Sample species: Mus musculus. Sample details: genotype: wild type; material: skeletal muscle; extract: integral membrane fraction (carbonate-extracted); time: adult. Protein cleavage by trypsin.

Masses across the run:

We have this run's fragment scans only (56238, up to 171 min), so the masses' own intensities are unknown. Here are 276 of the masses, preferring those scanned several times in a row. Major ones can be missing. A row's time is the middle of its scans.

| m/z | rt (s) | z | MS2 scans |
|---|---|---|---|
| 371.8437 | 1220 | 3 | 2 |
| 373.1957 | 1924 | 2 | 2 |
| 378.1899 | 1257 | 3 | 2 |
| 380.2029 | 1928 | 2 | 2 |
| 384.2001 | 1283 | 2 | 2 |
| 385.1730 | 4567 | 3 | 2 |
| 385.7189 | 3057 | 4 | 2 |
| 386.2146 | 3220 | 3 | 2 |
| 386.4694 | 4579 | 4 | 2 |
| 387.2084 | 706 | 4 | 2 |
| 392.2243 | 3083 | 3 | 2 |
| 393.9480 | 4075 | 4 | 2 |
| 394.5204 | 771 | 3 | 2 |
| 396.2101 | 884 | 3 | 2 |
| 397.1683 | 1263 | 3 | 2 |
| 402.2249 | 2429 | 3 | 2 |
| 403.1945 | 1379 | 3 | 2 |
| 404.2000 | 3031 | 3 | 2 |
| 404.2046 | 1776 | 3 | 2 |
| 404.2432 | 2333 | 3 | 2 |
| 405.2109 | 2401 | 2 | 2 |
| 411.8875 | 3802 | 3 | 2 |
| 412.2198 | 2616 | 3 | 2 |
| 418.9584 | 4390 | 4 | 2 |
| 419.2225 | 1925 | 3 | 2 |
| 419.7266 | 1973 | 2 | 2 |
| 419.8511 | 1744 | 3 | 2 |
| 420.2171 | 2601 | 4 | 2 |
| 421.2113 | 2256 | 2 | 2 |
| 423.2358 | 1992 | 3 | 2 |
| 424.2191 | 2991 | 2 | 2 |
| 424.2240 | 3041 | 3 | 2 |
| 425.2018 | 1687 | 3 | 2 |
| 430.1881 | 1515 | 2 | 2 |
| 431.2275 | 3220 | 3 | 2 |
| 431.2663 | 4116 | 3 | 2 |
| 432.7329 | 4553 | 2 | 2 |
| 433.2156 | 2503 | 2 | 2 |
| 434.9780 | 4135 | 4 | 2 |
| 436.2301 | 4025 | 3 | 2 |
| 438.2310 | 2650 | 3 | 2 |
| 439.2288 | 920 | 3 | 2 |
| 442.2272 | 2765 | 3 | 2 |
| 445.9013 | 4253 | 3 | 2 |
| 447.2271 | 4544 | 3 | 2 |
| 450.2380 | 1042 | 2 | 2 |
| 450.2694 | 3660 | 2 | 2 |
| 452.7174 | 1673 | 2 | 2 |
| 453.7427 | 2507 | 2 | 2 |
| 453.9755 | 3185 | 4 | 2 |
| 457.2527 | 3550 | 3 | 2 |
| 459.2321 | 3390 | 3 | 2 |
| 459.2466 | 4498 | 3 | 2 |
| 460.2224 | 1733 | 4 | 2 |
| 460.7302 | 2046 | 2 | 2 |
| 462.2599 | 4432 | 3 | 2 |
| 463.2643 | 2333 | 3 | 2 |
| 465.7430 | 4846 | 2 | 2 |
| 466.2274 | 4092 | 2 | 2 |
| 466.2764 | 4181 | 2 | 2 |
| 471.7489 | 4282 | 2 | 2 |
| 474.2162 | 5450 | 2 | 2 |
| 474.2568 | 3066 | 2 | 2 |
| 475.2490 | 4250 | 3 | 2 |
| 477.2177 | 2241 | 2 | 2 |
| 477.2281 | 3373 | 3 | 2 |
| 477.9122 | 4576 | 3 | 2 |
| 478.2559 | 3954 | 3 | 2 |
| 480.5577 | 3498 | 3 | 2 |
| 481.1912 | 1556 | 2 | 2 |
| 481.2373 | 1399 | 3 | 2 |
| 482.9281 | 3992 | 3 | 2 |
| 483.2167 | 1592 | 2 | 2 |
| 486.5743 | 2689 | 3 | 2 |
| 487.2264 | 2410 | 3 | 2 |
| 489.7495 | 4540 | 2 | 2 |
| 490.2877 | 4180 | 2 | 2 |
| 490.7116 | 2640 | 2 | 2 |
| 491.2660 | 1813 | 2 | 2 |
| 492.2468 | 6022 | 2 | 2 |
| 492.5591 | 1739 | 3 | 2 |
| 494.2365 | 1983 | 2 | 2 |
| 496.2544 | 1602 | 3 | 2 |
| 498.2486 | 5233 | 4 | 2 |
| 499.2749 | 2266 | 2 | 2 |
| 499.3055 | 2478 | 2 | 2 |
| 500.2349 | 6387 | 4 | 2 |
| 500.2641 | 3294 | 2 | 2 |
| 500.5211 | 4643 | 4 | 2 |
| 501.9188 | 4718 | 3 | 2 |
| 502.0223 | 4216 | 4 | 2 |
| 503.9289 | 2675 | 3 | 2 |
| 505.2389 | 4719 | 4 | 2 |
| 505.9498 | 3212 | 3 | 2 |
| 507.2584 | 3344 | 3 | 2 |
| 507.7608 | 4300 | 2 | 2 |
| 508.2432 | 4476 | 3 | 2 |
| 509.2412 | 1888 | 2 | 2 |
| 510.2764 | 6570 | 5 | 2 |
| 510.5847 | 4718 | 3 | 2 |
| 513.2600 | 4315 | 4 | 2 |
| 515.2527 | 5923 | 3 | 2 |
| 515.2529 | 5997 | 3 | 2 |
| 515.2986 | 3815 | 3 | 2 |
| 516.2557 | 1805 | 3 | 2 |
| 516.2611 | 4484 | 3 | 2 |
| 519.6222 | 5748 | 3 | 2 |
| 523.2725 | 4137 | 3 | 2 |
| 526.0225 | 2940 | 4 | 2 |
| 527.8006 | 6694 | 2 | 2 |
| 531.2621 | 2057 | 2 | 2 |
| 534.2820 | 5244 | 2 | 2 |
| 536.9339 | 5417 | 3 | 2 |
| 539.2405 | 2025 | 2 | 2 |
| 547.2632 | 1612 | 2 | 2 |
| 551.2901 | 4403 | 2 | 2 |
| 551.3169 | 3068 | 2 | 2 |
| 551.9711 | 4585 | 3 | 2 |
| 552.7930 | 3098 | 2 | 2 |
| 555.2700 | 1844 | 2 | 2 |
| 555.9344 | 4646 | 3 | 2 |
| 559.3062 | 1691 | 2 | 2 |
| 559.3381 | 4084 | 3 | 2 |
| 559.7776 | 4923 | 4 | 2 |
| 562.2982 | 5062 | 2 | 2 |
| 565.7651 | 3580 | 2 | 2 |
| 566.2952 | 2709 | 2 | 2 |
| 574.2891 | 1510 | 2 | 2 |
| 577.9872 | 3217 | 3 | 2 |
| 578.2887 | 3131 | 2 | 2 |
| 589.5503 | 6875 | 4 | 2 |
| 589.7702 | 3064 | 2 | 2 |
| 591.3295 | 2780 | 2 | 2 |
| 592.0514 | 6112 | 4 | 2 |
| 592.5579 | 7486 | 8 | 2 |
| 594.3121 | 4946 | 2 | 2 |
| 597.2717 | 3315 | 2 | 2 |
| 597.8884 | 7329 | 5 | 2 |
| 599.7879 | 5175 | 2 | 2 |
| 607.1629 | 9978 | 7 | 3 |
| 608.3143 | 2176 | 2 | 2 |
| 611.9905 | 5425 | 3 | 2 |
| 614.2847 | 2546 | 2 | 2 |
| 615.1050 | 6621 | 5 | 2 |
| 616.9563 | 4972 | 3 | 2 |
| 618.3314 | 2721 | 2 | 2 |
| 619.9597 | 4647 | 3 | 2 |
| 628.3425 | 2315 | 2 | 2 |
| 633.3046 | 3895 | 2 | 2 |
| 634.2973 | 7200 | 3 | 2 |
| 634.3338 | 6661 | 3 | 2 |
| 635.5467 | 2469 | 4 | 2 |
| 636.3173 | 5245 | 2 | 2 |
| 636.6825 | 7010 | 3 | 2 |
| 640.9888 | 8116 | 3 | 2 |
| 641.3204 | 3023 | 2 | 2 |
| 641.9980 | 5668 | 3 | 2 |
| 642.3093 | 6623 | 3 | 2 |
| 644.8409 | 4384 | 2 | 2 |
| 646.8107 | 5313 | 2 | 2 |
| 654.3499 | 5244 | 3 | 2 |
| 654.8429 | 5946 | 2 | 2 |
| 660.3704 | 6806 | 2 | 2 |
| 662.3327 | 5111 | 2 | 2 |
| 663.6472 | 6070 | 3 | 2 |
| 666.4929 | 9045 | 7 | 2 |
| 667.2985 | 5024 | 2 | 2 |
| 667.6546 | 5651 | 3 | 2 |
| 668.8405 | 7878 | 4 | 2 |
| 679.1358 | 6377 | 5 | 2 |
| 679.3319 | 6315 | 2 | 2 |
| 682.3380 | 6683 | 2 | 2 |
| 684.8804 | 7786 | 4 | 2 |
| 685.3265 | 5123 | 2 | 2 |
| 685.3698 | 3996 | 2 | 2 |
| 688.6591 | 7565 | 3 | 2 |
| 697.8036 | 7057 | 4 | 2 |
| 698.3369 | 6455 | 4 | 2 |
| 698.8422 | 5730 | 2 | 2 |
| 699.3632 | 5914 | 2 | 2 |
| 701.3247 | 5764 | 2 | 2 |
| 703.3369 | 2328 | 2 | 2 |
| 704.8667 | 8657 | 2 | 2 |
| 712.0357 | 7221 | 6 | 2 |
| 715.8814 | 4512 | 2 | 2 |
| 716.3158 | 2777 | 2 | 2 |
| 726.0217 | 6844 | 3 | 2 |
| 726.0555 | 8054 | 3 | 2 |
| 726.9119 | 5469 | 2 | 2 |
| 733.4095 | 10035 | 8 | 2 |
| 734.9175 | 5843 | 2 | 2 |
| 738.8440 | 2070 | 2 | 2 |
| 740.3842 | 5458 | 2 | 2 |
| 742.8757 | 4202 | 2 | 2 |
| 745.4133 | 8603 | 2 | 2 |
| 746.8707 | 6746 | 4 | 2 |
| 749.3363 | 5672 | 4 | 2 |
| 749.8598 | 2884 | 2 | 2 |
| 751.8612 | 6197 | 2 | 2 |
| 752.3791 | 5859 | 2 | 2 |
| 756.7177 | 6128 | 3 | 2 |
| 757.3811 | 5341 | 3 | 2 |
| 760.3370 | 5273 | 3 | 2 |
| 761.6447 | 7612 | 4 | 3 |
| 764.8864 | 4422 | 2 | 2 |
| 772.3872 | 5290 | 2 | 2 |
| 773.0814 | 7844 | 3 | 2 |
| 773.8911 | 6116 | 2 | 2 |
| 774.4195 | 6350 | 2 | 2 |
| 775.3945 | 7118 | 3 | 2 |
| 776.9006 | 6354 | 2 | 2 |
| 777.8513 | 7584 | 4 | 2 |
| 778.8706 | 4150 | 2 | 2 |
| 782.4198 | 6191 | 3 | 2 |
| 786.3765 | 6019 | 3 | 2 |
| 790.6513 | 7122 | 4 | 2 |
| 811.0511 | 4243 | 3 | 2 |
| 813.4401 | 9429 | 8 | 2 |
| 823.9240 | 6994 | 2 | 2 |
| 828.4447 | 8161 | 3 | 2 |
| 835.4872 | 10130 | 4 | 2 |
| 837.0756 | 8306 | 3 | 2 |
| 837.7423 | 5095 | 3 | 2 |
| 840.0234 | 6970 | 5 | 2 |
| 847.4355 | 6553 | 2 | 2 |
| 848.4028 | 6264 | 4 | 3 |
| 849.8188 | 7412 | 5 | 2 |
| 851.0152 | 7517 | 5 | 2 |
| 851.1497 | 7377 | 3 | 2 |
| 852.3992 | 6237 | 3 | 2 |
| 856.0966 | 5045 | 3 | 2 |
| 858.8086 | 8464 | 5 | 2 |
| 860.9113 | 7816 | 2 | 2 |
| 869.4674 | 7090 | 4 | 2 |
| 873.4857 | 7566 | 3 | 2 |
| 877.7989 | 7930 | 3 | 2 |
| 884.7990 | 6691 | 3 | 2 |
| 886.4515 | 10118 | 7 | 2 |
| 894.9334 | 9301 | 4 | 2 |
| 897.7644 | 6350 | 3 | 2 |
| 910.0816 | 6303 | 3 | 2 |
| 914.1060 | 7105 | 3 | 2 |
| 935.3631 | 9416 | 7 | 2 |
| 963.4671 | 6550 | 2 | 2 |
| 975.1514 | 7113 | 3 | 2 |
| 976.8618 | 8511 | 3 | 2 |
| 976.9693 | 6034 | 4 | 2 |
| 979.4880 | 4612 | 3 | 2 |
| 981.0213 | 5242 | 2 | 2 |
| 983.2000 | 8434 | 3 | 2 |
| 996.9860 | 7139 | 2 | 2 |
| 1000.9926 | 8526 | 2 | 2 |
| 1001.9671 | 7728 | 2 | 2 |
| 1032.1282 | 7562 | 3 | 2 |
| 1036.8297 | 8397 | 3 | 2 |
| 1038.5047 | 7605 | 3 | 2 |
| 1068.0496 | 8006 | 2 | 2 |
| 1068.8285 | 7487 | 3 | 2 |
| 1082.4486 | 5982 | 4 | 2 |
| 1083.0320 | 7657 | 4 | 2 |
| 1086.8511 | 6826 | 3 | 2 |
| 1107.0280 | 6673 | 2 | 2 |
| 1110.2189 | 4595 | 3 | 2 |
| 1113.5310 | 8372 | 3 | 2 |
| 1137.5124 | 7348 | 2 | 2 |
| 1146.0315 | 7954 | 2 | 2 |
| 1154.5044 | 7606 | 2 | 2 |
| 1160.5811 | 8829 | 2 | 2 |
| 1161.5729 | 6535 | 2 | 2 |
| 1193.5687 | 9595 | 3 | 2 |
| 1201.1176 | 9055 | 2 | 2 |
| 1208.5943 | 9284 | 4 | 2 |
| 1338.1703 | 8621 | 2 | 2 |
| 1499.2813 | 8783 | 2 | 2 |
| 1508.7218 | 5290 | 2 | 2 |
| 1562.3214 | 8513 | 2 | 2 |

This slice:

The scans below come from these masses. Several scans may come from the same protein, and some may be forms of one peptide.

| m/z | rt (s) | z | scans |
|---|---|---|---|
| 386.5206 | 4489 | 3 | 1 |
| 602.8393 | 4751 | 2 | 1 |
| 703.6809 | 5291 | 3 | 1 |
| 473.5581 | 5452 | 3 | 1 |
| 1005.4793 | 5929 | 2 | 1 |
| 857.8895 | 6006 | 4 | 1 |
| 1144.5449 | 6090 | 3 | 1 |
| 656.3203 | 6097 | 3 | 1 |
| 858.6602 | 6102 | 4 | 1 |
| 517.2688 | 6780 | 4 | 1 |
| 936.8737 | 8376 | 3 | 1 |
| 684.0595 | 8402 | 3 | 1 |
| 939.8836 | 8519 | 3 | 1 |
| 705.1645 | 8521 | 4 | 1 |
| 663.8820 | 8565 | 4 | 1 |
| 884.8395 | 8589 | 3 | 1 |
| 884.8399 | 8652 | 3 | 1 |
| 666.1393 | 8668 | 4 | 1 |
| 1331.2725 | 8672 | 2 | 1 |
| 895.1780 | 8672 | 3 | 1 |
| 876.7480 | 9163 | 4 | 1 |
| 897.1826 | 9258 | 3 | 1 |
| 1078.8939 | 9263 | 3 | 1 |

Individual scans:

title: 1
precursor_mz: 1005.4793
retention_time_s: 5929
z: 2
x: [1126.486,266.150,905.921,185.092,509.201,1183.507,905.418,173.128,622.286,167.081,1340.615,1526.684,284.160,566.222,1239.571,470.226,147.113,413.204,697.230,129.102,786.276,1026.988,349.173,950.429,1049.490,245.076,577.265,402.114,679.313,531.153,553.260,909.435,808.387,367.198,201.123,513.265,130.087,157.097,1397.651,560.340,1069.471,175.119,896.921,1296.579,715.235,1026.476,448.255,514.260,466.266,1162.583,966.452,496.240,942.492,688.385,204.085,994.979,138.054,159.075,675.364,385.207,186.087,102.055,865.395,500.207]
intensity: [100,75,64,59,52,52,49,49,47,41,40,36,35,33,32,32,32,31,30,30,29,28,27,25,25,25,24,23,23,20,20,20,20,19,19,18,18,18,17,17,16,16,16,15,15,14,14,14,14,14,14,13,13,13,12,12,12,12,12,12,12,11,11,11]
Fragment assignments: 129.102 is y1-H2O, 130.087 is y1-NH3, 147.113 is y1, 173.128 is a2, 201.123 is b2, 266.150 is internal PSV-H2O, 284.160 is internal PSV, 349.173 is y3, 367.198 is b4-H2O, 385.207 is b4, 466.266 is b5-H2O, 470.226 is internal PSVE[Carbamidomethyl], 509.201 is y4, 622.286 is y5, 808.387 is y7, 905.418 is y16++, 905.921 is y16++ iso1, 909.435 is y8, 1069.471 is y9, 1126.486 is y10, 1239.571 is y11, 1340.615 is y12, 1526.684 is y13
Match: SLPSVE[Carbamidomethyl]TLGC[Carbamidomethyl]TSVIC[Carbamidomethyl]SDK (moderate, 75%)
Source protein: Sarcoplasmic/endoplasmic reticulum calcium ATPase 1 (Atp2a1, Q8R429) (or a close relative), if the peptide is right

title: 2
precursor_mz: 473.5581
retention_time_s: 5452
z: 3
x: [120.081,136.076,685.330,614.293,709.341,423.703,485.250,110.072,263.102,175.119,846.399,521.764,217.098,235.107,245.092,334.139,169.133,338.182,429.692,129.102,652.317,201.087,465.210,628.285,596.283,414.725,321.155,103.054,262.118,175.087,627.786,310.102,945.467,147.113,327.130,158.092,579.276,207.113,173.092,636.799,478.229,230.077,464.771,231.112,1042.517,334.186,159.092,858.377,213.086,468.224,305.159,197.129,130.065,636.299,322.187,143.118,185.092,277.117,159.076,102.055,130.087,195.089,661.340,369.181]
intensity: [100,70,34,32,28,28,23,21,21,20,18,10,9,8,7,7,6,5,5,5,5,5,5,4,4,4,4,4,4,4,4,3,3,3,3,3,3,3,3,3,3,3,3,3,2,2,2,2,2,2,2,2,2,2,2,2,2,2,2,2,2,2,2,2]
Fragment assignments: 110.072 is H immonium, 120.081 is F immonium, 158.092 is y1-NH3, 159.092 is W immonium, 169.133 is internal PV-CO, 175.119 is y1, 185.092 is internal DP-CO, 195.089 is internal HG, 197.129 is internal PV, 213.086 is internal DP, 230.077 is internal ND, 245.092 is b2-NH3, 262.118 is b2, 305.159 is y2-NH3, 322.187 is y2, 327.130 is internal NDP, 334.186 is internal PVH, 423.703 is y7++, 521.764 is y9++, 579.276 is y10++, 627.786 is y11-NH3++, 628.285 is y11-NH3++ iso1, 636.299 is y11++, 636.799 is y11++ iso1, 652.317 is y5, 709.341 is y6, 846.399 is y7, 945.467 is y8, 1042.517 is y9
Match: FNDPVHGGSWFR (very strong, 99%)
Source protein: Sarcoplasmic/endoplasmic reticulum calcium ATPase 1 (Atp2a1, Q8R429)

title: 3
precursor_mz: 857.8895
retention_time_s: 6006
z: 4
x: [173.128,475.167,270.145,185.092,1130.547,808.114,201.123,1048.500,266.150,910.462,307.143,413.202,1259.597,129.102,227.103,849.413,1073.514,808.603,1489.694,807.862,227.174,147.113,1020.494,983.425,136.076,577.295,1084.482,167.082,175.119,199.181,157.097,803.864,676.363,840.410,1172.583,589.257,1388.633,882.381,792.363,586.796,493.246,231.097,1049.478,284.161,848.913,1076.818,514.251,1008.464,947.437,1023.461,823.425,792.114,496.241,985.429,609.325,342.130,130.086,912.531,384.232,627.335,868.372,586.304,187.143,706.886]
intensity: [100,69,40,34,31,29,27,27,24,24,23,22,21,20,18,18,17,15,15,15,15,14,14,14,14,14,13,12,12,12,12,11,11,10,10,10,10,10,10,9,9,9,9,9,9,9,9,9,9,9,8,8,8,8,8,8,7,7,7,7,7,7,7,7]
Fragment assignments: 129.102 is y1-H2O, 130.086 is y1-NH3, 147.113 is y1, 173.128 is a2, 201.123 is b2, 266.150 is internal PSV-H2O, 284.161 is internal PSV, 307.143 is y2, 413.202 is internal PSVE, 493.246 is y4, 514.251 is internal PSVET, 627.335 is internal PSVETL, 807.862 is y29++++, 808.114 is y29++++ iso1, 882.381 is y7, 983.425 is y8, 1076.818 is y29+++, 1084.482 is y9
Match: SLPSVETLGC[Carbamidomethyl]TSVIC[Carbamidomethyl]SDKTGTLTTNQM[Oxidation]SVC[Carbamidomethyl]K, carrying a calcium ion in place of two protons (+37.947 Da) at an undetermined site (weak, 40%)
Source protein: Sarcoplasmic/endoplasmic reticulum calcium ATPase 1 (Atp2a1, Q8R429), if the peptide is right

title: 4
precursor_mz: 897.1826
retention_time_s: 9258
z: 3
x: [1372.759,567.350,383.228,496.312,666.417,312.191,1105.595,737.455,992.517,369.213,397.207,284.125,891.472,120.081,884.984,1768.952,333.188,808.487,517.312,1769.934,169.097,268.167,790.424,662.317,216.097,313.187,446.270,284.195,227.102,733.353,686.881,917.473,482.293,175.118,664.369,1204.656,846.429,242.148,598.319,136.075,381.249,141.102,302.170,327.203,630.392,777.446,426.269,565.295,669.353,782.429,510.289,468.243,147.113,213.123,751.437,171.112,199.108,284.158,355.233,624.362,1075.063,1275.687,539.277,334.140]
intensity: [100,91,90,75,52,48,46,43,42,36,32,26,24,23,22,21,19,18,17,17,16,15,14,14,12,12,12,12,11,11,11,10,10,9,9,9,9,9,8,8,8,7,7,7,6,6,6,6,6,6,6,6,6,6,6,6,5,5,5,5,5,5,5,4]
Fragment assignments: 141.102 is internal PA-CO, 169.097 is internal PA, 171.112 is internal AV, 175.118 is y1, 199.108 is internal PE-CO, 213.123 is b2, 227.102 is internal PE, 242.148 is internal AVA, 268.167 is internal GLP, 284.125 is internal PEG, 284.195 is a3, 312.191 is b3, 313.187 is internal AVAA, 333.188 is y3, 355.233 is a4, 381.249 is internal LPAV, 383.228 is b4, 397.207 is internal IPEG, 446.270 is y4, 482.293 is internal PAVIT, 496.312 is b5, 517.312 is y5, 565.295 is internal PEGLPA, 567.350 is b6, 630.392 is y6, 666.417 is b7, 686.881 is y13++, 737.455 is b8, 790.424 is y7, 808.487 is b9, 884.984 is y17++, 891.472 is y8, 992.517 is y9, 1105.595 is y10, 1372.759 is y13, 1768.952 is y17
Match: [Formyl]-IAVALAVAAIPEGLPAVITTC[Carbamidomethyl]LALGTR (strong, 90%)
Source protein: Sarcoplasmic/endoplasmic reticulum calcium ATPase 1 (Atp2a1, Q8R429) (or a close relative)

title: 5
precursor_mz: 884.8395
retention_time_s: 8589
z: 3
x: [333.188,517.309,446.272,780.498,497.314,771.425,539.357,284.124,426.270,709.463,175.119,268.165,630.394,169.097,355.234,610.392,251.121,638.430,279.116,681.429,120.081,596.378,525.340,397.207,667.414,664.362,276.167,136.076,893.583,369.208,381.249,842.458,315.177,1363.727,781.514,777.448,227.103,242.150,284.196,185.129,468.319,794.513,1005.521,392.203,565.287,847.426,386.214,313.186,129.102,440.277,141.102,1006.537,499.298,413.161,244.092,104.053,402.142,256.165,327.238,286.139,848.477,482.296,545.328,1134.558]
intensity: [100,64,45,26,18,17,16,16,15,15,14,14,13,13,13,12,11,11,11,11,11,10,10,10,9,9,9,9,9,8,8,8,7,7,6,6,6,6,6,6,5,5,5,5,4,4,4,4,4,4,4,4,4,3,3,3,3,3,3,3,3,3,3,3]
Against scan 4, this peptide measures about 37.03 Da lighter. Shared peaks include that scan's y1, y3, y4, y5 and y6.
Fragment assignments: 141.102 is internal PA-CO, 169.097 is internal PA, 175.119 is y1, 185.129 is b2, 227.103 is internal PE, 242.150 is internal AVA, 256.165 is internal ALA, 268.165 is internal GLP, 276.167 is y2, 284.124 is internal PEG, 284.196 is b3, 313.186 is internal AVAA, 315.177 is y3-H2O, 327.238 is a4, 333.188 is y3, 355.234 is b4, 381.249 is internal LPAV, 397.207 is internal IPEG, 446.272 is y4, 468.319 is b5, 482.296 is internal PAVIT, 499.298 is y5-H2O, 517.309 is y5, 539.357 is b6, 630.394 is y6, 638.430 is b7, 709.463 is b8, 780.498 is b9, 893.583 is b10, 1363.727 is y13
Match: IAVALAVAAIPEGLPAVITTC[Trioxidation]LALGTR (moderate, 80%)
Source protein: Sarcoplasmic/endoplasmic reticulum calcium ATPase 1 (Atp2a1, Q8R429) (or a close relative), if the peptide is right

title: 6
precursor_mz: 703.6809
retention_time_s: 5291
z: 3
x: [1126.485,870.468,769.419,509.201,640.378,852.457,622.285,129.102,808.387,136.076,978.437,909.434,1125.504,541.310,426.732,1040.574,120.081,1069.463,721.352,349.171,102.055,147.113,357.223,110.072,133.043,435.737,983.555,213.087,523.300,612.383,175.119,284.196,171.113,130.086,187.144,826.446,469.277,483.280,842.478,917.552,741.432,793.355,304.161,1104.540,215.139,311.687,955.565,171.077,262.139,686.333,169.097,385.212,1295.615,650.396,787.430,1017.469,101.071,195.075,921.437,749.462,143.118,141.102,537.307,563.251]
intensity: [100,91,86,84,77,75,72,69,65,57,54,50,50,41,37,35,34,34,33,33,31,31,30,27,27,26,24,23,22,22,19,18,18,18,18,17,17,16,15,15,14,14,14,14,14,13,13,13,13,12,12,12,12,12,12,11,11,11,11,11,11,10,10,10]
Fragment assignments: 102.055 is E immonium, 129.102 is y1-H2O, 130.086 is y1-NH3, 133.043 is C(cam) immonium, 143.118 is internal LG-CO, 147.113 is y1, 171.113 is internal LG, 187.144 is internal TL-CO, 215.139 is internal TL, 262.139 is y2, 311.687 is b6-H2O++, 349.171 is y3, 357.223 is b3, 385.212 is b7++, 426.732 is b8-H2O++, 435.737 is b8++, 483.280 is b9-H2O++, 509.201 is y4, 523.300 is b5-H2O, 541.310 is b5, 612.383 is a6, 622.285 is y5, 640.378 is b6, 686.333 is b13-NH3++, 721.352 is y6, 769.419 is b7, 808.387 is y7, 842.478 is a8, 852.457 is b8-H2O, 870.468 is b8, 909.434 is y8, 983.555 is b9, 1040.574 is b10, 1069.463 is y9, 1126.485 is y10
Match: RSLPSVETLGC[Carbamidomethyl]TSVIC[Carbamidomethyl]SDK (very strong, 99%)
Source protein: Sarcoplasmic/endoplasmic reticulum calcium ATPase 1 (Atp2a1, Q8R429) (or a close relative)

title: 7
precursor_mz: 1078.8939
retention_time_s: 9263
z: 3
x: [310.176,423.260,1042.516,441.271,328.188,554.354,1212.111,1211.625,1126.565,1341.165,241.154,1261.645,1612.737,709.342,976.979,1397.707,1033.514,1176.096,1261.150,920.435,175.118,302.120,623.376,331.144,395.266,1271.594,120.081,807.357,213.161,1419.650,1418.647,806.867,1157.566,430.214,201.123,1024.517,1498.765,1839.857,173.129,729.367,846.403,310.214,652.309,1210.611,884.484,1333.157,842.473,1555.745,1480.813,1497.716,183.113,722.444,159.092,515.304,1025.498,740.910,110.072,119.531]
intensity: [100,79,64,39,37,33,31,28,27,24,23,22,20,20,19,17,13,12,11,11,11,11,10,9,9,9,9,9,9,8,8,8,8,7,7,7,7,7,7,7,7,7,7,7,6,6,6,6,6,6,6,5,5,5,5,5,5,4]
Against scan 2, the neutral mass is about 1816.01 Da heavier. The peaks in common include that scan's y1, y5, y6, y7 and y9.
Fragment assignments: 110.072 is H immonium, 120.081 is F immonium, 159.092 is W immonium, 173.129 is internal IS-CO, 175.118 is y1, 183.113 is internal IS-H2O, 201.123 is internal IS, 213.161 is a2, 241.154 is b2, 310.176 is b3-H2O, 328.188 is b3, 331.144 is internal C[Carbamidomethyl]VA, 423.260 is b4-H2O, 430.214 is internal C[Carbamidomethyl]VAV, 441.271 is b4, 554.354 is b5, 652.309 is y5, 709.342 is y6, 806.867 is y14++, 846.403 is y7, 884.484 is b8, 920.435 is y16++, 976.979 is y17++, 1024.517 is y9-H2O, 1025.498 is y9-NH3, 1033.514 is y18++, 1042.516 is y9, 1126.565 is y19++, 1157.566 is y10, 1176.096 is y20++, 1211.625 is y21++, 1261.150 is y22++, 1261.645 is y22++ iso1, 1271.594 is y11, 1341.165 is y23++, 1397.707 is y24++, 1418.647 is y12, 1419.650 is y12 iso1, 1555.745 is y13, 1612.737 is y14, 1839.857 is y16
Match: [Formyl]-VISLIC[Carbamidomethyl]VAVWLINIGHFNDPVHGGSWFR (strong, 90%)
Source protein: Sarcoplasmic/endoplasmic reticulum calcium ATPase 1 (Atp2a1, Q8R429)

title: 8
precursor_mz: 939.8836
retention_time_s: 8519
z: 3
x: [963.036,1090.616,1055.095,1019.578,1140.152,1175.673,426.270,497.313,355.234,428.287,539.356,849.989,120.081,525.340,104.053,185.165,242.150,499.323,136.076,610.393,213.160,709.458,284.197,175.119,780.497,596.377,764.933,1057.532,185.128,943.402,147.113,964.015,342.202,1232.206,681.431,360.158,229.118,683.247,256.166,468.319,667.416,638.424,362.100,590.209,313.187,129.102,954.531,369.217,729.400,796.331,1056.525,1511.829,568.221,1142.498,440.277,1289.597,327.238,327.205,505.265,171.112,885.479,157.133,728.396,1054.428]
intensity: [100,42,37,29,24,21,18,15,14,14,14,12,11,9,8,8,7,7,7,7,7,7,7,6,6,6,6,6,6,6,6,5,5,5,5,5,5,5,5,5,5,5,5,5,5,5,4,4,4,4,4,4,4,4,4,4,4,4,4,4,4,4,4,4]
Fragment assignments: 157.133 is a2, 171.112 is internal AV, 175.119 is y1, 185.128 is b2, 242.150 is internal AVA, 256.166 is internal ALA, 284.197 is b3, 313.187 is internal AVAA, 327.238 is a4, 355.234 is b4, 468.319 is b5, 539.356 is b6, 638.424 is b7, 709.458 is b8, 764.933 is y14++, 780.497 is b9, 849.989 is y16++, 954.531 is y18-NH3++, 963.036 is y18++, 1019.578 is y19++, 1055.095 is y20++, 1090.616 is y21++, 1140.152 is y22++, 1175.673 is y23++, 1232.206 is y24++, 1511.829 is y14-NH3
Match: IAVALAVAAIPEGLPAVITTC[Carbamidomethyl]LALGTRR (strong, 90%)
Source protein: Sarcoplasmic/endoplasmic reticulum calcium ATPase 1 (Atp2a1, Q8R429) (or a close relative)
Probable second peptide in the scan: IVEYLQSYDEITAMTGDGVNDAPALK, 3+, precursor 938.46. Ions: 147.113 is y1, 213.160 is b2, 342.202 is b3, 428.287 is y4, 499.323 is y5, 505.265 is b4, 728.396 is y7, 1056.525 is y11

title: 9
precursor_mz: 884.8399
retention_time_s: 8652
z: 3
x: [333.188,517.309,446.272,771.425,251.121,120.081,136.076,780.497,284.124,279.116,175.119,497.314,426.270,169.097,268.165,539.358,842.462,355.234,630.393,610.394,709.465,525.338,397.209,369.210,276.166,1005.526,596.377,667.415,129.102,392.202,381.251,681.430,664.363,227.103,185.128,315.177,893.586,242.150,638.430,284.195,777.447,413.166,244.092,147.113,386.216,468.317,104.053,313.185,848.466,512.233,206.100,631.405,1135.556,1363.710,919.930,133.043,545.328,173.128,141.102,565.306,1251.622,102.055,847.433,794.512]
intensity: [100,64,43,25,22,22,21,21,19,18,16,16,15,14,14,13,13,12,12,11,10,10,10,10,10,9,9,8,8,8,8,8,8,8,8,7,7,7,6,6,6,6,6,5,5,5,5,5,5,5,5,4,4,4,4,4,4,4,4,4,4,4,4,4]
Compared with scan 4, this peptide measures about 37.03 Da lighter. Recurring here: scan 4's y1, y3, y4, y5 and y6.
Fragment assignments: 102.055 is E immonium, 141.102 is internal PA-CO, 169.097 is internal PA, 175.119 is y1, 185.128 is b2, 227.103 is internal PE, 242.150 is internal AVA, 268.165 is internal GLP, 276.166 is y2, 284.124 is internal PEG, 284.195 is b3, 313.185 is internal AVAA, 315.177 is y3-H2O, 333.188 is y3, 355.234 is b4, 381.251 is internal LPAV, 397.209 is internal IPEG, 446.272 is y4, 468.317 is b5, 517.309 is y5, 539.358 is b6, 630.393 is y6, 709.465 is b8, 780.497 is b9, 893.586 is b10
Match: IAVALAVAAIPEGLPAVITTC[Trioxidation]LALGTR (moderate, 80%)
Source protein: Sarcoplasmic/endoplasmic reticulum calcium ATPase 1 (Atp2a1, Q8R429) (or a close relative), if the peptide is right

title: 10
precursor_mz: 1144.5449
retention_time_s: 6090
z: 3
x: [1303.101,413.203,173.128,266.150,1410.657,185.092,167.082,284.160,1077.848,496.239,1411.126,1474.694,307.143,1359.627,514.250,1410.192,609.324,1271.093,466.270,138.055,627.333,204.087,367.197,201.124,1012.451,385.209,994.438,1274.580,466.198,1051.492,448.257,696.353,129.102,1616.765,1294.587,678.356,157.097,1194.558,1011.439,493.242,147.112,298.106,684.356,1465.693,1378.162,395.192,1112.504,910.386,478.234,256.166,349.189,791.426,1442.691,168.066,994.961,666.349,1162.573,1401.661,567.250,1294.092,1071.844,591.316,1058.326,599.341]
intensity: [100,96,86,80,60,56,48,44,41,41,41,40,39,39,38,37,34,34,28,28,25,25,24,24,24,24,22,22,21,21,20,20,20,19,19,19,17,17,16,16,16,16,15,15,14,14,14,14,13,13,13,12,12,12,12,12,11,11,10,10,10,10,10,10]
Fragment assignments: 129.102 is y1-H2O, 147.112 is y1, 173.128 is a2, 201.124 is b2, 266.150 is internal PSV-H2O, 284.160 is internal PSV, 307.143 is y2, 367.197 is b4-H2O, 385.209 is b4, 413.203 is internal PSVE, 466.270 is b5-H2O, 493.242 is y4, 514.250 is internal PSVET, 627.333 is internal PSVETL, 696.353 is b7-H2O, 994.438 is y17++, 1194.558 is y21++, 1274.580 is y22++, 1294.092 is y23-H2O++, 1294.587 is y23-NH3++, 1303.101 is y23++, 1359.627 is y24++, 1401.661 is y25-NH3++, 1474.694 is y26++
Match: SLPSVETLGC[Carbamidomethyl]TSVIC[Carbamidomethyl]SDK[Carbamidomethyl]TGTLTTNQMSVC[Carbamidomethyl]K (very weak, 20%); alternatively SLPSVETLGC[Carbamidomethyl]TSVIC[Carbamidomethyl]SDKTGTLTTNQM[Carbamidomethyl]SVC[Carbamidomethyl]K (very weak, 10%)
Source protein: Sarcoplasmic/endoplasmic reticulum calcium ATPase 1 (Atp2a1, Q8R429), if the peptide is right

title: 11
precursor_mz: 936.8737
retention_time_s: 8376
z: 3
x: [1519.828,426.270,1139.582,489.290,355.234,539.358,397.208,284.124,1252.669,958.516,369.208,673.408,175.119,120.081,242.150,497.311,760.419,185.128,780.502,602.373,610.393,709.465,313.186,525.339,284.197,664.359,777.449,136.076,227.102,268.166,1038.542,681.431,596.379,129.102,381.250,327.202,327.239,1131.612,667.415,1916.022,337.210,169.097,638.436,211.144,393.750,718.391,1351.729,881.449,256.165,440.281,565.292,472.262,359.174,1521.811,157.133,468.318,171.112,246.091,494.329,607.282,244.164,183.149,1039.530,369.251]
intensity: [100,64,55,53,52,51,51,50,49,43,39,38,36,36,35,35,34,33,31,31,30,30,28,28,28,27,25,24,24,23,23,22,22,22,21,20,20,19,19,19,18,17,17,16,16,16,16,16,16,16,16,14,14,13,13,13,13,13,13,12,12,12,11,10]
Compared with scan 8, the neutral mass is about 9.03 Da lighter. Shared peaks include scan 8's b2, b3, b4, b5, b6, b8, b9 and y1. Shifted by that mass, divided by the ion's charge: that scan's y14++ to 760.419, y18++ to 958.516.
Fragment assignments: 157.133 is a2, 169.097 is internal PA, 171.112 is internal AV, 175.119 is y1, 183.149 is internal IP-CO, 185.128 is b2, 211.144 is internal IP, 227.102 is internal PE, 242.150 is internal AVA, 256.165 is internal ALA, 268.166 is internal GLP, 284.124 is internal PEG, 284.197 is b3, 313.186 is internal AVAA, 327.239 is a4, 337.210 is y6++, 355.234 is b4, 381.250 is internal LPAV, 393.750 is y7++, 397.208 is internal IPEG, 468.318 is b5, 472.262 is y4-NH3, 489.290 is y4, 539.358 is b6, 602.373 is y5, 673.408 is y6, 709.465 is b8, 760.419 is y14++, 780.502 is b9, 958.516 is y18++, 1038.542 is y9, 1139.582 is y10, 1252.669 is y11, 1351.729 is y12, 1519.828 is y14, 1916.022 is y18
Match: IAVALAVAAIPEGLPAVITTC[Trioxidation]LALGTRR (strong, 85%)
Source protein: Sarcoplasmic/endoplasmic reticulum calcium ATPase 1 (Atp2a1, Q8R429) (or a close relative)

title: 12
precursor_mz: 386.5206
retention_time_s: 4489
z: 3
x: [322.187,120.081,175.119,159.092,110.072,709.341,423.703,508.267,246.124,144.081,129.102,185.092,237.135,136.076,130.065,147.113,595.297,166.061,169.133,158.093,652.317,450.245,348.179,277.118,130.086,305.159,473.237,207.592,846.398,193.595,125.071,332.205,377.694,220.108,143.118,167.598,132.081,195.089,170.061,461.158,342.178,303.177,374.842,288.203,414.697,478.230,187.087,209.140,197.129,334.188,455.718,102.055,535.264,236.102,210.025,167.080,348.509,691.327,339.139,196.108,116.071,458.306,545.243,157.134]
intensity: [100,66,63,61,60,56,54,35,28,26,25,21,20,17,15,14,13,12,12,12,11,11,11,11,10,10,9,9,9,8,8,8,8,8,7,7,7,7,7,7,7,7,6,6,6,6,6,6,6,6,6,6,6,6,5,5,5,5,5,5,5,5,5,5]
Relative to scan 2, this peptide measures about 261.11 Da lighter. The peaks in common include that scan's y1, y2, y5, y6, y7 and y7++.
Fragment assignments: 110.072 is H immonium, 120.081 is F immonium, 158.093 is y1-NH3, 159.092 is W immonium, 169.133 is internal PV-CO, 175.119 is y1, 185.092 is a2, 195.089 is internal HG, 197.129 is internal PV, 209.140 is internal VH-CO, 237.135 is internal VH, 246.124 is y3-NH3++, 305.159 is y2-NH3, 322.187 is y2, 334.188 is internal PVH, 339.139 is internal HGGS, 348.179 is y9+++, 414.697 is y7-H2O++, 423.703 is y7++, 473.237 is y8++, 508.267 is y3, 535.264 is internal PVHGGS, 545.243 is b6-H2O, 595.297 is y4, 652.317 is y5, 691.327 is y6-H2O, 709.341 is y6, 846.398 is y7
Match: DPVHGGSWFR (very strong, 99%)
Source protein: Sarcoplasmic/endoplasmic reticulum calcium ATPase 1 (Atp2a1, Q8R429)

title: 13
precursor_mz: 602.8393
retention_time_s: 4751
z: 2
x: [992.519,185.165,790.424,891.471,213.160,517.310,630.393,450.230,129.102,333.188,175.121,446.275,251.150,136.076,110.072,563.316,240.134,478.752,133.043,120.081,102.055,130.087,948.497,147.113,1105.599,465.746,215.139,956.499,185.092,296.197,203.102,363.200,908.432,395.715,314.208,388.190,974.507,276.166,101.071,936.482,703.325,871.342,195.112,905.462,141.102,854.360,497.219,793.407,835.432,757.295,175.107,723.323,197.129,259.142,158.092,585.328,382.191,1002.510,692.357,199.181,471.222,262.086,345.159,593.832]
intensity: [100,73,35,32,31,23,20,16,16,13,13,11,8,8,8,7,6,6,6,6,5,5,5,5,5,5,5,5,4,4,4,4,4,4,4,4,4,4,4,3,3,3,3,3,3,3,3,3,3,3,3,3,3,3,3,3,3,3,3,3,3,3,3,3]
Relative to scan 4, this peptide measures about 1484.86 Da lighter. The peaks in common include that scan's y3, y4, y5, y6, y7, y8, y9 and y10.
Fragment assignments: 133.043 is C(cam) immonium, 158.092 is y1-NH3, 175.107 is internal TT-CO, 175.121 is y1, 185.092 is internal TT-H2O, 185.165 is a2, 197.129 is internal IT-H2O, 203.102 is internal TT, 213.160 is b2, 215.139 is internal IT, 259.142 is y2-NH3, 262.086 is internal TC[Carbamidomethyl], 276.166 is y2, 296.197 is b3-H2O, 314.208 is b3, 333.188 is y3, 345.159 is internal C[Carbamidomethyl]LA, 395.715 is y7++, 446.275 is y4, 517.310 is y5, 593.832 is precursor-H2O++, 630.393 is y6, 790.424 is y7, 891.471 is y8, 974.507 is y9-H2O, 992.519 is y9, 1105.599 is y10
Match: VITTC[Carbamidomethyl]LALGTR (very strong, 99%)
Source protein: Sarcoplasmic/endoplasmic reticulum calcium ATPase 1 (Atp2a1, Q8R429) (or a close relative)

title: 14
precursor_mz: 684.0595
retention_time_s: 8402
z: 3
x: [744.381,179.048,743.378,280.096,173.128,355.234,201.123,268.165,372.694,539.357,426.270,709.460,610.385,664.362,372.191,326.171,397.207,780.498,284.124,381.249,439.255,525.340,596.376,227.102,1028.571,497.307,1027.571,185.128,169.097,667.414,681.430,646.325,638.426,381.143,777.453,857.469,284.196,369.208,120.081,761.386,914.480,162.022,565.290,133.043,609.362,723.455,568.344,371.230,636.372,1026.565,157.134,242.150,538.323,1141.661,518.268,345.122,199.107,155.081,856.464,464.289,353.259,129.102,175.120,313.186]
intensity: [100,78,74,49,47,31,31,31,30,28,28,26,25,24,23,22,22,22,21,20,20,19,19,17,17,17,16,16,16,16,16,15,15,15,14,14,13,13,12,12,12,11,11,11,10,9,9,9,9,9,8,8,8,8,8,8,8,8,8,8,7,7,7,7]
Compared with scan 8, the neutral mass is about 767.47 Da lighter. Shared peaks include scan 8's b2, b3, b4, b6, b7, b8 and b9.
Fragment assignments: 133.043 is C(cam) immonium, 157.134 is a2, 179.048 is y1, 185.128 is b2, 242.150 is internal AVA, 268.165 is internal GLP, 280.096 is y2, 284.124 is internal PEG, 284.196 is b3, 313.186 is internal AVAA, 355.234 is b4, 381.143 is y3, 381.249 is internal LPAV, 397.207 is internal IPEG, 539.357 is b6, 638.426 is b7, 646.325 is y6-H2O, 709.460 is b8, 743.378 is y7-H2O, 761.386 is y7, 780.498 is b9, 856.464 is y8-H2O
Match: IAVALAVAAIPEGLPAVITTC[Carbamidomethyl] (very strong, 98%)
Source protein: Sarcoplasmic/endoplasmic reticulum calcium ATPase 1 (Atp2a1, Q8R429) (or a close relative)

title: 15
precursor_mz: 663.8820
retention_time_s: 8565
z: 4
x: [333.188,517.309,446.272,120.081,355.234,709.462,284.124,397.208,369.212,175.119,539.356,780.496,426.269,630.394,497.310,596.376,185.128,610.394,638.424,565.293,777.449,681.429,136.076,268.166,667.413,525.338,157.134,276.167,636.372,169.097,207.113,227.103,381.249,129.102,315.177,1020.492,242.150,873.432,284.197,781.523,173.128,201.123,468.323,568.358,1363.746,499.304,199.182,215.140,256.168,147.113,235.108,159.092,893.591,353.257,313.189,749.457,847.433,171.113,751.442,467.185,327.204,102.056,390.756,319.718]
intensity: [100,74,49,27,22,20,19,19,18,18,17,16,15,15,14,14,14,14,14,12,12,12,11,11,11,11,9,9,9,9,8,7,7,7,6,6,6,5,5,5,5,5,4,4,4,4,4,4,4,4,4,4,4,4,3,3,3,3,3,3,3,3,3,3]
Relative to scan 11, this peptide measures about 156.10 Da lighter. Recurring here: that scan's b2, b3, b4, b5, b6, b8, b9 and y1. Shifted by that mass: scan 11's y4 to 333.188 (y3 here), y5 to 446.272 (y4 here), y6 to 517.309 (y5 here).
Fragment assignments: 102.056 is E immonium, 157.134 is a2, 169.097 is internal PA, 171.113 is internal AV, 175.119 is y1, 185.128 is b2, 215.140 is internal IT, 227.103 is internal PE, 242.150 is internal AVA, 256.168 is internal ALA, 268.166 is internal GLP, 276.167 is y2, 284.124 is internal PEG, 284.197 is b3, 313.189 is internal AVAA, 315.177 is y3-H2O, 333.188 is y3, 355.234 is b4, 381.249 is internal LPAV, 397.208 is internal IPEG, 446.272 is y4, 468.323 is b5, 499.304 is y5-H2O, 517.309 is y5, 539.356 is b6, 630.394 is y6, 638.424 is b7, 709.462 is b8, 780.496 is b9, 893.591 is b10
Match: IAVALAVAAIPEGLPAVITTC[Trioxidation]LALGTR (moderate, 80%)
Source protein: Sarcoplasmic/endoplasmic reticulum calcium ATPase 1 (Atp2a1, Q8R429) (or a close relative), if the peptide is right

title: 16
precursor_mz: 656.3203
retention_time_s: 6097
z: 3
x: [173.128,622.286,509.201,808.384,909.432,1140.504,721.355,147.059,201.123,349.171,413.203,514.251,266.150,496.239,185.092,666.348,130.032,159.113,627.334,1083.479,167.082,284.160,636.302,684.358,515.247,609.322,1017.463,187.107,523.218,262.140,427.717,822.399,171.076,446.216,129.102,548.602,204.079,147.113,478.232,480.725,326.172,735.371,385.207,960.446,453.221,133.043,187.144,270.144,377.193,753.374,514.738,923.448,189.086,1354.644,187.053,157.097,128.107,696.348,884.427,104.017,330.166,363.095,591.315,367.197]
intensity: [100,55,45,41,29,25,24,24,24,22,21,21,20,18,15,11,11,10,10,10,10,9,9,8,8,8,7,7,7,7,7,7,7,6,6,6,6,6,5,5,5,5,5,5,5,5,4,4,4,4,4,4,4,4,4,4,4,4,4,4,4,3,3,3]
Compared with scan 6, this peptide measures about 142.08 Da lighter. Recurring here: scan 6's y1, y2, y3, y4, y5, y6, y7 and y8.
Fragment assignments: 129.102 is y1-H2O, 133.043 is C(cam) immonium, 147.113 is y1, 157.097 is internal PS-CO, 159.113 is internal SV-CO, 167.082 is internal PS-H2O, 171.076 is internal TS-H2O, 173.128 is a2, 185.092 is internal PS, 187.107 is internal SV, 189.086 is internal TS, 201.123 is b2, 262.140 is y2, 266.150 is internal PSV-H2O, 284.160 is internal PSV, 330.166 is internal VET, 349.171 is y3, 363.095 is internal C[Carbamidomethyl]SD, 367.197 is b4-H2O, 385.207 is b4, 413.203 is internal PSVE, 446.216 is y8-H2O++, 509.201 is y4, 514.251 is internal PSVET, 622.286 is y5, 627.334 is internal PSVETL, 696.348 is b7-H2O, 721.355 is y6, 808.384 is y7, 909.432 is y8, 1083.479 is y9, 1140.504 is y10, 1354.644 is y12
Match: SLPSVETLGC[Propionamide]TSVIC[Carbamidomethyl]SDK (strong, 85%); alternatively SLPSEVTLGC[Propionamide]TSVIC[Carbamidomethyl]SDK (very weak, 5%)
Source protein: Sarcoplasmic/endoplasmic reticulum calcium ATPase 1 (Atp2a1, Q8R429) (or a close relative)

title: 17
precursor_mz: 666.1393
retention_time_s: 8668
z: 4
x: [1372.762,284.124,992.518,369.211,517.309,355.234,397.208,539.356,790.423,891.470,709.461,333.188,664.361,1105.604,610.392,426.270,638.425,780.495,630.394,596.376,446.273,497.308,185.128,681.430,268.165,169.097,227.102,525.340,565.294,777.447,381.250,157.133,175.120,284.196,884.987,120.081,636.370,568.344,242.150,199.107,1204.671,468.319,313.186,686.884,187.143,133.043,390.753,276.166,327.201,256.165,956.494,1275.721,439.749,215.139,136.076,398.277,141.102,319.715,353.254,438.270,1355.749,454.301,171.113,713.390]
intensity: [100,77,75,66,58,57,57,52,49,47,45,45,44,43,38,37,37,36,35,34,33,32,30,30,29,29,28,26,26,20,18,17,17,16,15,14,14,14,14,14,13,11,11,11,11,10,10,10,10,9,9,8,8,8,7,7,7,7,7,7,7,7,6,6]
Relative to scan 4, this peptide measures about 28.00 Da lighter. Recurring here: that scan's y6, y7, y8, y9, y10, y13, y13++ and y17++. Shifted by that mass: scan 4's b2 to 185.128, b3 to 284.196, b4 to 355.234, b5 to 468.319, b6 to 539.356.
Fragment assignments: 133.043 is C(cam) immonium, 141.102 is internal PA-CO, 157.133 is a2, 169.097 is internal PA, 171.113 is internal AV, 175.120 is y1, 185.128 is b2, 187.143 is internal IT-CO, 199.107 is internal PE-CO, 215.139 is internal IT, 227.102 is internal PE, 242.150 is internal AVA, 256.165 is internal ALA, 268.165 is internal GLP, 276.166 is y2, 284.124 is internal PEG, 284.196 is b3, 313.186 is internal AVAA, 333.188 is y3, 355.234 is b4, 381.250 is internal LPAV, 397.208 is internal IPEG, 446.273 is y4, 468.319 is b5, 517.309 is y5, 539.356 is b6, 565.294 is internal PEGLPA, 630.394 is y6, 638.425 is b7, 686.884 is y13++, 709.461 is b8, 780.495 is b9, 790.423 is y7, 884.987 is y17++, 891.470 is y8, 992.518 is y9, 1105.604 is y10, 1204.671 is y11, 1372.762 is y13
Match: IAVALAVAAIPEGLPAVITTC[Carbamidomethyl]LALGTR (very strong, 99%)
Source protein: Sarcoplasmic/endoplasmic reticulum calcium ATPase 1 (Atp2a1, Q8R429) (or a close relative)

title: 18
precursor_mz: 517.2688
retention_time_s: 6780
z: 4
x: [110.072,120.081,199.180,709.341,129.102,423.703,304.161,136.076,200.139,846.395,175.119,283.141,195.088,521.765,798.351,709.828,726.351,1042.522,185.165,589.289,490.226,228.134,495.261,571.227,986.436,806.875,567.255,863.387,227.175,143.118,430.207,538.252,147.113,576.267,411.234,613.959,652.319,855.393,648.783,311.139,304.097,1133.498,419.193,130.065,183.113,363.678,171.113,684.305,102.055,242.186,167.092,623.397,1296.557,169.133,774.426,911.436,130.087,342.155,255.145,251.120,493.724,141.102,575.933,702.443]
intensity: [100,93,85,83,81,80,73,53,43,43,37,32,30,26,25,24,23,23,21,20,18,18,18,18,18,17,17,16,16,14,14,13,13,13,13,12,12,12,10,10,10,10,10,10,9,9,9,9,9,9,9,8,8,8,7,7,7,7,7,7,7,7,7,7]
Relative to scan 2, the neutral mass is about 647.39 Da heavier. Shared peaks include scan 2's y1, y5, y6, y7, y7++, y9 and y9++.
Fragment assignments: 110.072 is H immonium, 120.081 is F immonium, 143.118 is internal IG-CO, 167.092 is internal GH-CO, 171.113 is internal IG, 175.119 is y1, 195.088 is internal GH, 199.180 is a2, 200.139 is internal IN-CO, 227.175 is b2, 228.134 is internal IN, 342.155 is internal GHF, 423.703 is y7++, 521.765 is y9++, 538.252 is y14+++, 613.959 is y16+++, 652.319 is y5, 709.341 is y6, 709.828 is y12++, 798.351 is y14-NH3++, 806.875 is y14++, 846.395 is y7, 911.436 is y16-H2O++, 1042.522 is y9
Match: LINIGHFNDPVHGGSWFR (strong, 90%)
Source protein: Sarcoplasmic/endoplasmic reticulum calcium ATPase 1 (Atp2a1, Q8R429)

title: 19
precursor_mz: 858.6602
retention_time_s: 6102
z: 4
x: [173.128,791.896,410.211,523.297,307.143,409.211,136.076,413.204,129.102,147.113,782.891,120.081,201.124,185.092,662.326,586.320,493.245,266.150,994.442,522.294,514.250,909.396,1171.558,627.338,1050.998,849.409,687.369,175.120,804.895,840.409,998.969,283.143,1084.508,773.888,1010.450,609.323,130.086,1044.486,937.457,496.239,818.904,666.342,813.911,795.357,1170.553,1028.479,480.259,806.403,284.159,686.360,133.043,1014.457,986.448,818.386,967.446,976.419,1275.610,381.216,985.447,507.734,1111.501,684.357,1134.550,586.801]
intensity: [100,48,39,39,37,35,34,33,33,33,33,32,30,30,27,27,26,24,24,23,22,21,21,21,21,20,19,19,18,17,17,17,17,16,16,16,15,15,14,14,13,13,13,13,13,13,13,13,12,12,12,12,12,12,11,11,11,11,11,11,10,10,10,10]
Fragment assignments: 129.102 is y1-H2O, 130.086 is y1-NH3, 133.043 is C(cam) immonium, 147.113 is y1, 173.128 is a2, 201.124 is b2, 266.150 is internal PSV-H2O, 284.159 is internal PSV, 307.143 is y2, 413.204 is internal PSVE, 493.245 is y4, 514.250 is internal PSVET, 627.338 is internal PSVETL, 804.895 is y14-NH3++, 967.446 is y8, 985.447 is y17-H2O++, 994.442 is y17++, 1044.486 is b10, 1050.998 is y18++
Match: SLPSVETLGC[Carbamidomethyl]TSVIC[Carbamidomethyl]SDK[Carbamidomethyl]TGTLTTNQMSVC[Carbamidomethyl]K (very weak, 30%); alternatively SLPSVETLGC[Carbamidomethyl]TSVIC[Carbamidomethyl]SD[Carbamidomethyl]KTGTLTTNQMSVC[Carbamidomethyl]K (very weak, 5%)
Source protein: Sarcoplasmic/endoplasmic reticulum calcium ATPase 1 (Atp2a1, Q8R429), if the peptide is right

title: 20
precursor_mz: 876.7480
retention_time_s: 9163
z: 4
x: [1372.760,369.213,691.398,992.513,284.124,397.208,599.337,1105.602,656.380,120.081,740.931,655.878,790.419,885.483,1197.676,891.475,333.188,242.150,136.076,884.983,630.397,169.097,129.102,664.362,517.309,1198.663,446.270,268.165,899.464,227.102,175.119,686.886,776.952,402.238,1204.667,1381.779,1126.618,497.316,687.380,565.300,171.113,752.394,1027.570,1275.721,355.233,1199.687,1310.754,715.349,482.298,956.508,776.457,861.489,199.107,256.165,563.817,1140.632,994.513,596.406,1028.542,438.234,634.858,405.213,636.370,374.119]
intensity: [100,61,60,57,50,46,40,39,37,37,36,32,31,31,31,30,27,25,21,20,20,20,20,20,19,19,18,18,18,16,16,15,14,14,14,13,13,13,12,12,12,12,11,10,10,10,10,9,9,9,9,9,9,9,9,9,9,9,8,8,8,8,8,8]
Against scan 17, this peptide measures about 842.43 Da heavier. The peaks in common include scan 17's y7, y8, y9, y10, y11, y13, y13++ and y17++. Shifted by that mass: scan 17's b2 to 1027.570 (b9 here), b3 to 1126.618 (b10 here), b4 to 1197.676 (b11 here), b5 to 1310.754 (b12 here), b6 to 1381.779 (b13 here).
Fragment assignments: 120.081 is F immonium, 136.076 is Y immonium, 169.097 is internal PA, 171.113 is internal AV, 175.119 is y1, 199.107 is internal PE-CO, 227.102 is internal PE, 242.150 is b3, 256.165 is internal ALA, 268.165 is internal GLP, 284.124 is internal PEG, 333.188 is y3, 355.233 is internal IAVA, 397.208 is internal IPEG, 405.213 is b4, 446.270 is y4, 482.298 is internal PAVIT, 517.309 is y5, 563.817 is b10++, 565.300 is internal PEGLPA, 599.337 is b11++, 630.397 is y6, 655.878 is b12++, 656.380 is b12++ iso1, 686.886 is y13++, 691.398 is b13++, 715.349 is b6, 740.931 is b14++, 776.457 is b15++, 776.952 is b15++ iso1, 790.419 is y7, 884.983 is y17++, 885.483 is y17++ iso1, 891.475 is y8, 956.508 is b8, 992.513 is y9, 1027.570 is b9, 1105.602 is y10, 1126.618 is b10, 1197.676 is b11, 1204.667 is y11, 1275.721 is y12, 1310.754 is b12, 1372.760 is y13, 1381.779 is b13
Match: GAIYYFKIAVALAVAAIPEGLPAVITTC[Carbamidomethyl]LALGTR (very strong, 99%)
Source protein: Sarcoplasmic/endoplasmic reticulum calcium ATPase 1 (Atp2a1, Q8R429) (or a close relative)

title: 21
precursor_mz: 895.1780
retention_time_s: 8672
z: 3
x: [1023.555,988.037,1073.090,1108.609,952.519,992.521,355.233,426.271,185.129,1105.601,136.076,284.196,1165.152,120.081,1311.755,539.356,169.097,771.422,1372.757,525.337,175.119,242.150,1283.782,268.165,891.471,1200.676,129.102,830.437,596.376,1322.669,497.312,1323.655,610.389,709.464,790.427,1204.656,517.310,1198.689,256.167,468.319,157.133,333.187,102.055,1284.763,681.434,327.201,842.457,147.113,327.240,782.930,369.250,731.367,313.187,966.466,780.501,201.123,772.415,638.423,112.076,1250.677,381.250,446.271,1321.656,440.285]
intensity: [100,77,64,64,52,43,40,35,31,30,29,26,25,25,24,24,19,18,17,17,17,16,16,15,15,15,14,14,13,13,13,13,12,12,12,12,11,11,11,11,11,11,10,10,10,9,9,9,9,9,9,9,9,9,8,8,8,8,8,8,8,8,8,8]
Compared with scan 17, this peptide measures about 21.98 Da heavier. Recurring here: that scan's y4, y5, y7, y8, y9, y10, y11 and y13.
Fragment assignments: 157.133 is a2, 169.097 is internal PA, 175.119 is y1, 185.129 is b2, 242.150 is internal AVA, 256.167 is internal ALA, 268.165 is internal GLP, 284.196 is b3, 313.187 is internal AVAA, 327.240 is a4, 333.187 is y3, 355.233 is b4, 381.250 is internal LPAV, 446.271 is y4, 468.319 is b5, 517.310 is y5, 539.356 is b6, 638.423 is b7, 709.464 is b8, 772.415 is y7-H2O, 780.501 is b9, 790.427 is y7, 891.471 is y8, 952.519 is y18++, 988.037 is y19++, 992.521 is y9, 1023.555 is y20++, 1073.090 is y21++, 1105.601 is y10, 1108.609 is y22++, 1165.152 is y23++, 1198.689 is b13, 1200.676 is y24++, 1204.656 is y11, 1311.755 is b14, 1372.757 is y13
Match: IAVALAVAAIPEGLPAVITTC[Carbamidomethyl]LALGTR and a sodium ion in place of a proton (+21.982 Da), position not fixed by the fragments (strong, 90%)
Source protein: Sarcoplasmic/endoplasmic reticulum calcium ATPase 1 (Atp2a1, Q8R429) (or a close relative)

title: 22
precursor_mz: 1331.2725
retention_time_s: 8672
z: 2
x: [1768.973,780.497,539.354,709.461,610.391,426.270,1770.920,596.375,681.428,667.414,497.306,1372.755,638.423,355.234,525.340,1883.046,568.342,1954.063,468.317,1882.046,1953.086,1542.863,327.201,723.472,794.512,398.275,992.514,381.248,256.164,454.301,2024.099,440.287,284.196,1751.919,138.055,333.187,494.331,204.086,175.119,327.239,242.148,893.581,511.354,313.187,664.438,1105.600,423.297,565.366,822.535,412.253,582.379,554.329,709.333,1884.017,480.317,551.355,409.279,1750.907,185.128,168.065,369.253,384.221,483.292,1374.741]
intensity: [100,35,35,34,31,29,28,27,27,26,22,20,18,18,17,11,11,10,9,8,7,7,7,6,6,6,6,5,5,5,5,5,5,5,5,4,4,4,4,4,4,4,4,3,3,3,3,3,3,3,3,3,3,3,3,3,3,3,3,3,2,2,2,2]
The same neutral mass as scan 17, at another charge and at about the same time. The peaks in common include scan 17's b7, b8, b9, y1, y3, y9, y10 and y13.
Fragment assignments: 175.119 is y1, 185.128 is b2, 242.148 is internal AVA, 256.164 is internal ALA, 284.196 is b3, 313.187 is internal AVAA, 327.239 is a4, 333.187 is y3, 355.234 is b4, 381.248 is internal LPAV, 468.317 is b5, 539.354 is b6, 638.423 is b7, 709.461 is b8, 780.497 is b9, 893.581 is b10, 992.514 is y9, 1105.600 is y10, 1372.755 is y13, 1542.863 is y15, 1751.919 is y17-NH3, 1768.973 is y17, 1882.046 is y18, 1883.046 is y18 iso1, 1953.086 is y19
Match: IAVALAVAAIPEGLPAVITTC[Carbamidomethyl]LALGTR (very strong, 99%)
Source protein: Sarcoplasmic/endoplasmic reticulum calcium ATPase 1 (Atp2a1, Q8R429) (or a close relative)

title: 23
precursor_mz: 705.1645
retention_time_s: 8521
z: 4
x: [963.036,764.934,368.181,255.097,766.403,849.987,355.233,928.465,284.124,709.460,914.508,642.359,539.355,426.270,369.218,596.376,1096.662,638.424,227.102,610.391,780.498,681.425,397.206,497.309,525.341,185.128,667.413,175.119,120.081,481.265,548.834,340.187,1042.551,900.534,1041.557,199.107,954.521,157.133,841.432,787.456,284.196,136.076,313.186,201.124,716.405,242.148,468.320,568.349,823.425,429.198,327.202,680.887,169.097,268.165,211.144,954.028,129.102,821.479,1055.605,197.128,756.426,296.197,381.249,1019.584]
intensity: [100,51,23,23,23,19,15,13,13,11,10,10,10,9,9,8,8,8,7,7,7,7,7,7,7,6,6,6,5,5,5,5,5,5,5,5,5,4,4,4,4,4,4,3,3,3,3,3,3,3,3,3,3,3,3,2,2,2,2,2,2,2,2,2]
Same neutral mass as scan 8, in a different charge state and at about the same time. The peaks in common include that scan's b7, b8, b9, y1, y14++, y16++, y18++ and y19++.
Fragment assignments: 157.133 is a2, 169.097 is internal PA, 175.119 is y1, 185.128 is b2, 199.107 is internal PE-CO, 211.144 is internal IP, 227.102 is internal PE, 242.148 is internal AVA, 268.165 is internal GLP, 284.124 is internal PEG, 284.196 is b3, 313.186 is internal AVAA, 340.187 is internal IPE, 355.233 is b4, 381.249 is internal LPAV, 397.206 is internal IPEG, 468.320 is b5, 539.355 is b6, 638.424 is b7, 642.359 is y18+++, 680.887 is y12++, 709.460 is b8, 716.405 is y13++, 756.426 is y14-NH3++, 764.934 is y14++, 780.498 is b9, 821.479 is y15++, 849.987 is y16++, 914.508 is y17++, 954.028 is y18-H2O++, 954.521 is y18-NH3++, 963.036 is y18++, 1019.584 is y19++
Match: IAVALAVAAIPEGLPAVITTC[Carbamidomethyl]LALGTRR (very strong, 99%)
Source protein: Sarcoplasmic/endoplasmic reticulum calcium ATPase 1 (Atp2a1, Q8R429) (or a close relative)

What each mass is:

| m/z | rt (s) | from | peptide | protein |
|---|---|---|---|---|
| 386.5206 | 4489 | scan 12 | DPVHGGSWFR | Atp2a1 |
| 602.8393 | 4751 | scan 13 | VITTC[Carbamidomethyl]LALGTR | Atp2a1 (or a close relative) |
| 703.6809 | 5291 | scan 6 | RSLPSVETLGC[Carbamidomethyl]TSVIC[Carbamidomethyl]SDK | Atp2a1 (or a close relative) |
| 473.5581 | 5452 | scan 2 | FNDPVHGGSWFR | Atp2a1 |
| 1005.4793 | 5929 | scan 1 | SLPSVE[Carbamidomethyl]TLGC[Carbamidomethyl]TSVIC[Carbamidomethyl]SDK (uncertain) | Atp2a1 (or a close relative), if the peptide is right |
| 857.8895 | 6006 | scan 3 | SLPSVETLGC[Carbamidomethyl]TSVIC[Carbamidomethyl]SDKTGTLTTNQM[Oxidation]SVC[Carbamidomethyl]K, carrying a calcium ion in place of two protons (+37.947 Da) at an undetermined site (only a guess) | Atp2a1, if the peptide is right |
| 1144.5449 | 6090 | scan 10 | SLPSVETLGC[Carbamidomethyl]TSVIC[Carbamidomethyl]SDK[Carbamidomethyl]TGTLTTNQMSVC[Carbamidomethyl]K (only a guess) | Atp2a1, if the peptide is right |
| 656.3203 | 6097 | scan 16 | SLPSVETLGC[Propionamide]TSVIC[Carbamidomethyl]SDK | Atp2a1 (or a close relative) |
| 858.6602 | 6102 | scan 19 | SLPSVETLGC[Carbamidomethyl]TSVIC[Carbamidomethyl]SDK[Carbamidomethyl]TGTLTTNQMSVC[Carbamidomethyl]K (only a guess) | Atp2a1, if the peptide is right |
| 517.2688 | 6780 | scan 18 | LINIGHFNDPVHGGSWFR | Atp2a1 |
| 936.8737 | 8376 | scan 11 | IAVALAVAAIPEGLPAVITTC[Trioxidation]LALGTRR | Atp2a1 (or a close relative) |
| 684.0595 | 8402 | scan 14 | IAVALAVAAIPEGLPAVITTC[Carbamidomethyl] | Atp2a1 (or a close relative) |
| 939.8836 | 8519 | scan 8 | IAVALAVAAIPEGLPAVITTC[Carbamidomethyl]LALGTRR | Atp2a1 (or a close relative) |
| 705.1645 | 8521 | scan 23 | IAVALAVAAIPEGLPAVITTC[Carbamidomethyl]LALGTRR | Atp2a1 (or a close relative) |
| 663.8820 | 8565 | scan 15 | IAVALAVAAIPEGLPAVITTC[Trioxidation]LALGTR (uncertain) | Atp2a1 (or a close relative), if the peptide is right |
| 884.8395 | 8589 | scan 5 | IAVALAVAAIPEGLPAVITTC[Trioxidation]LALGTR (uncertain) | Atp2a1 (or a close relative), if the peptide is right |
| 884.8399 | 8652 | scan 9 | IAVALAVAAIPEGLPAVITTC[Trioxidation]LALGTR (uncertain) | Atp2a1 (or a close relative), if the peptide is right |
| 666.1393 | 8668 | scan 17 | IAVALAVAAIPEGLPAVITTC[Carbamidomethyl]LALGTR | Atp2a1 (or a close relative) |
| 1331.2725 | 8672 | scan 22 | IAVALAVAAIPEGLPAVITTC[Carbamidomethyl]LALGTR | Atp2a1 (or a close relative) |
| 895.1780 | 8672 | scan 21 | IAVALAVAAIPEGLPAVITTC[Carbamidomethyl]LALGTR with a sodium ion in place of a proton (+21.982 Da) (unlocalised) | Atp2a1 (or a close relative) |
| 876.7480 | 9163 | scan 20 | GAIYYFKIAVALAVAAIPEGLPAVITTC[Carbamidomethyl]LALGTR | Atp2a1 (or a close relative) |
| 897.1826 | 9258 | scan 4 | [Formyl]-IAVALAVAAIPEGLPAVITTC[Carbamidomethyl]LALGTR | Atp2a1 (or a close relative) |
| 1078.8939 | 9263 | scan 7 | [Formyl]-VISLIC[Carbamidomethyl]VAVWLINIGHFNDPVHGGSWFR | Atp2a1 |

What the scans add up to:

- Scans 2, 4, 6, 7, 8, 11, 12, 13, 14, 16, 17, 18, 20, 21, 22 and 23: 11 peptides of Sarcoplasmic/endoplasmic reticulum calcium ATPase 1 (Atp2a1, Q8R429). These scans cover residues 263-325 and 334-352 of its 994 residues. 7 of the peptides could also come from a close relative. Scans 1, 3, 5, 9, 10, 15 and 19 may belong here too.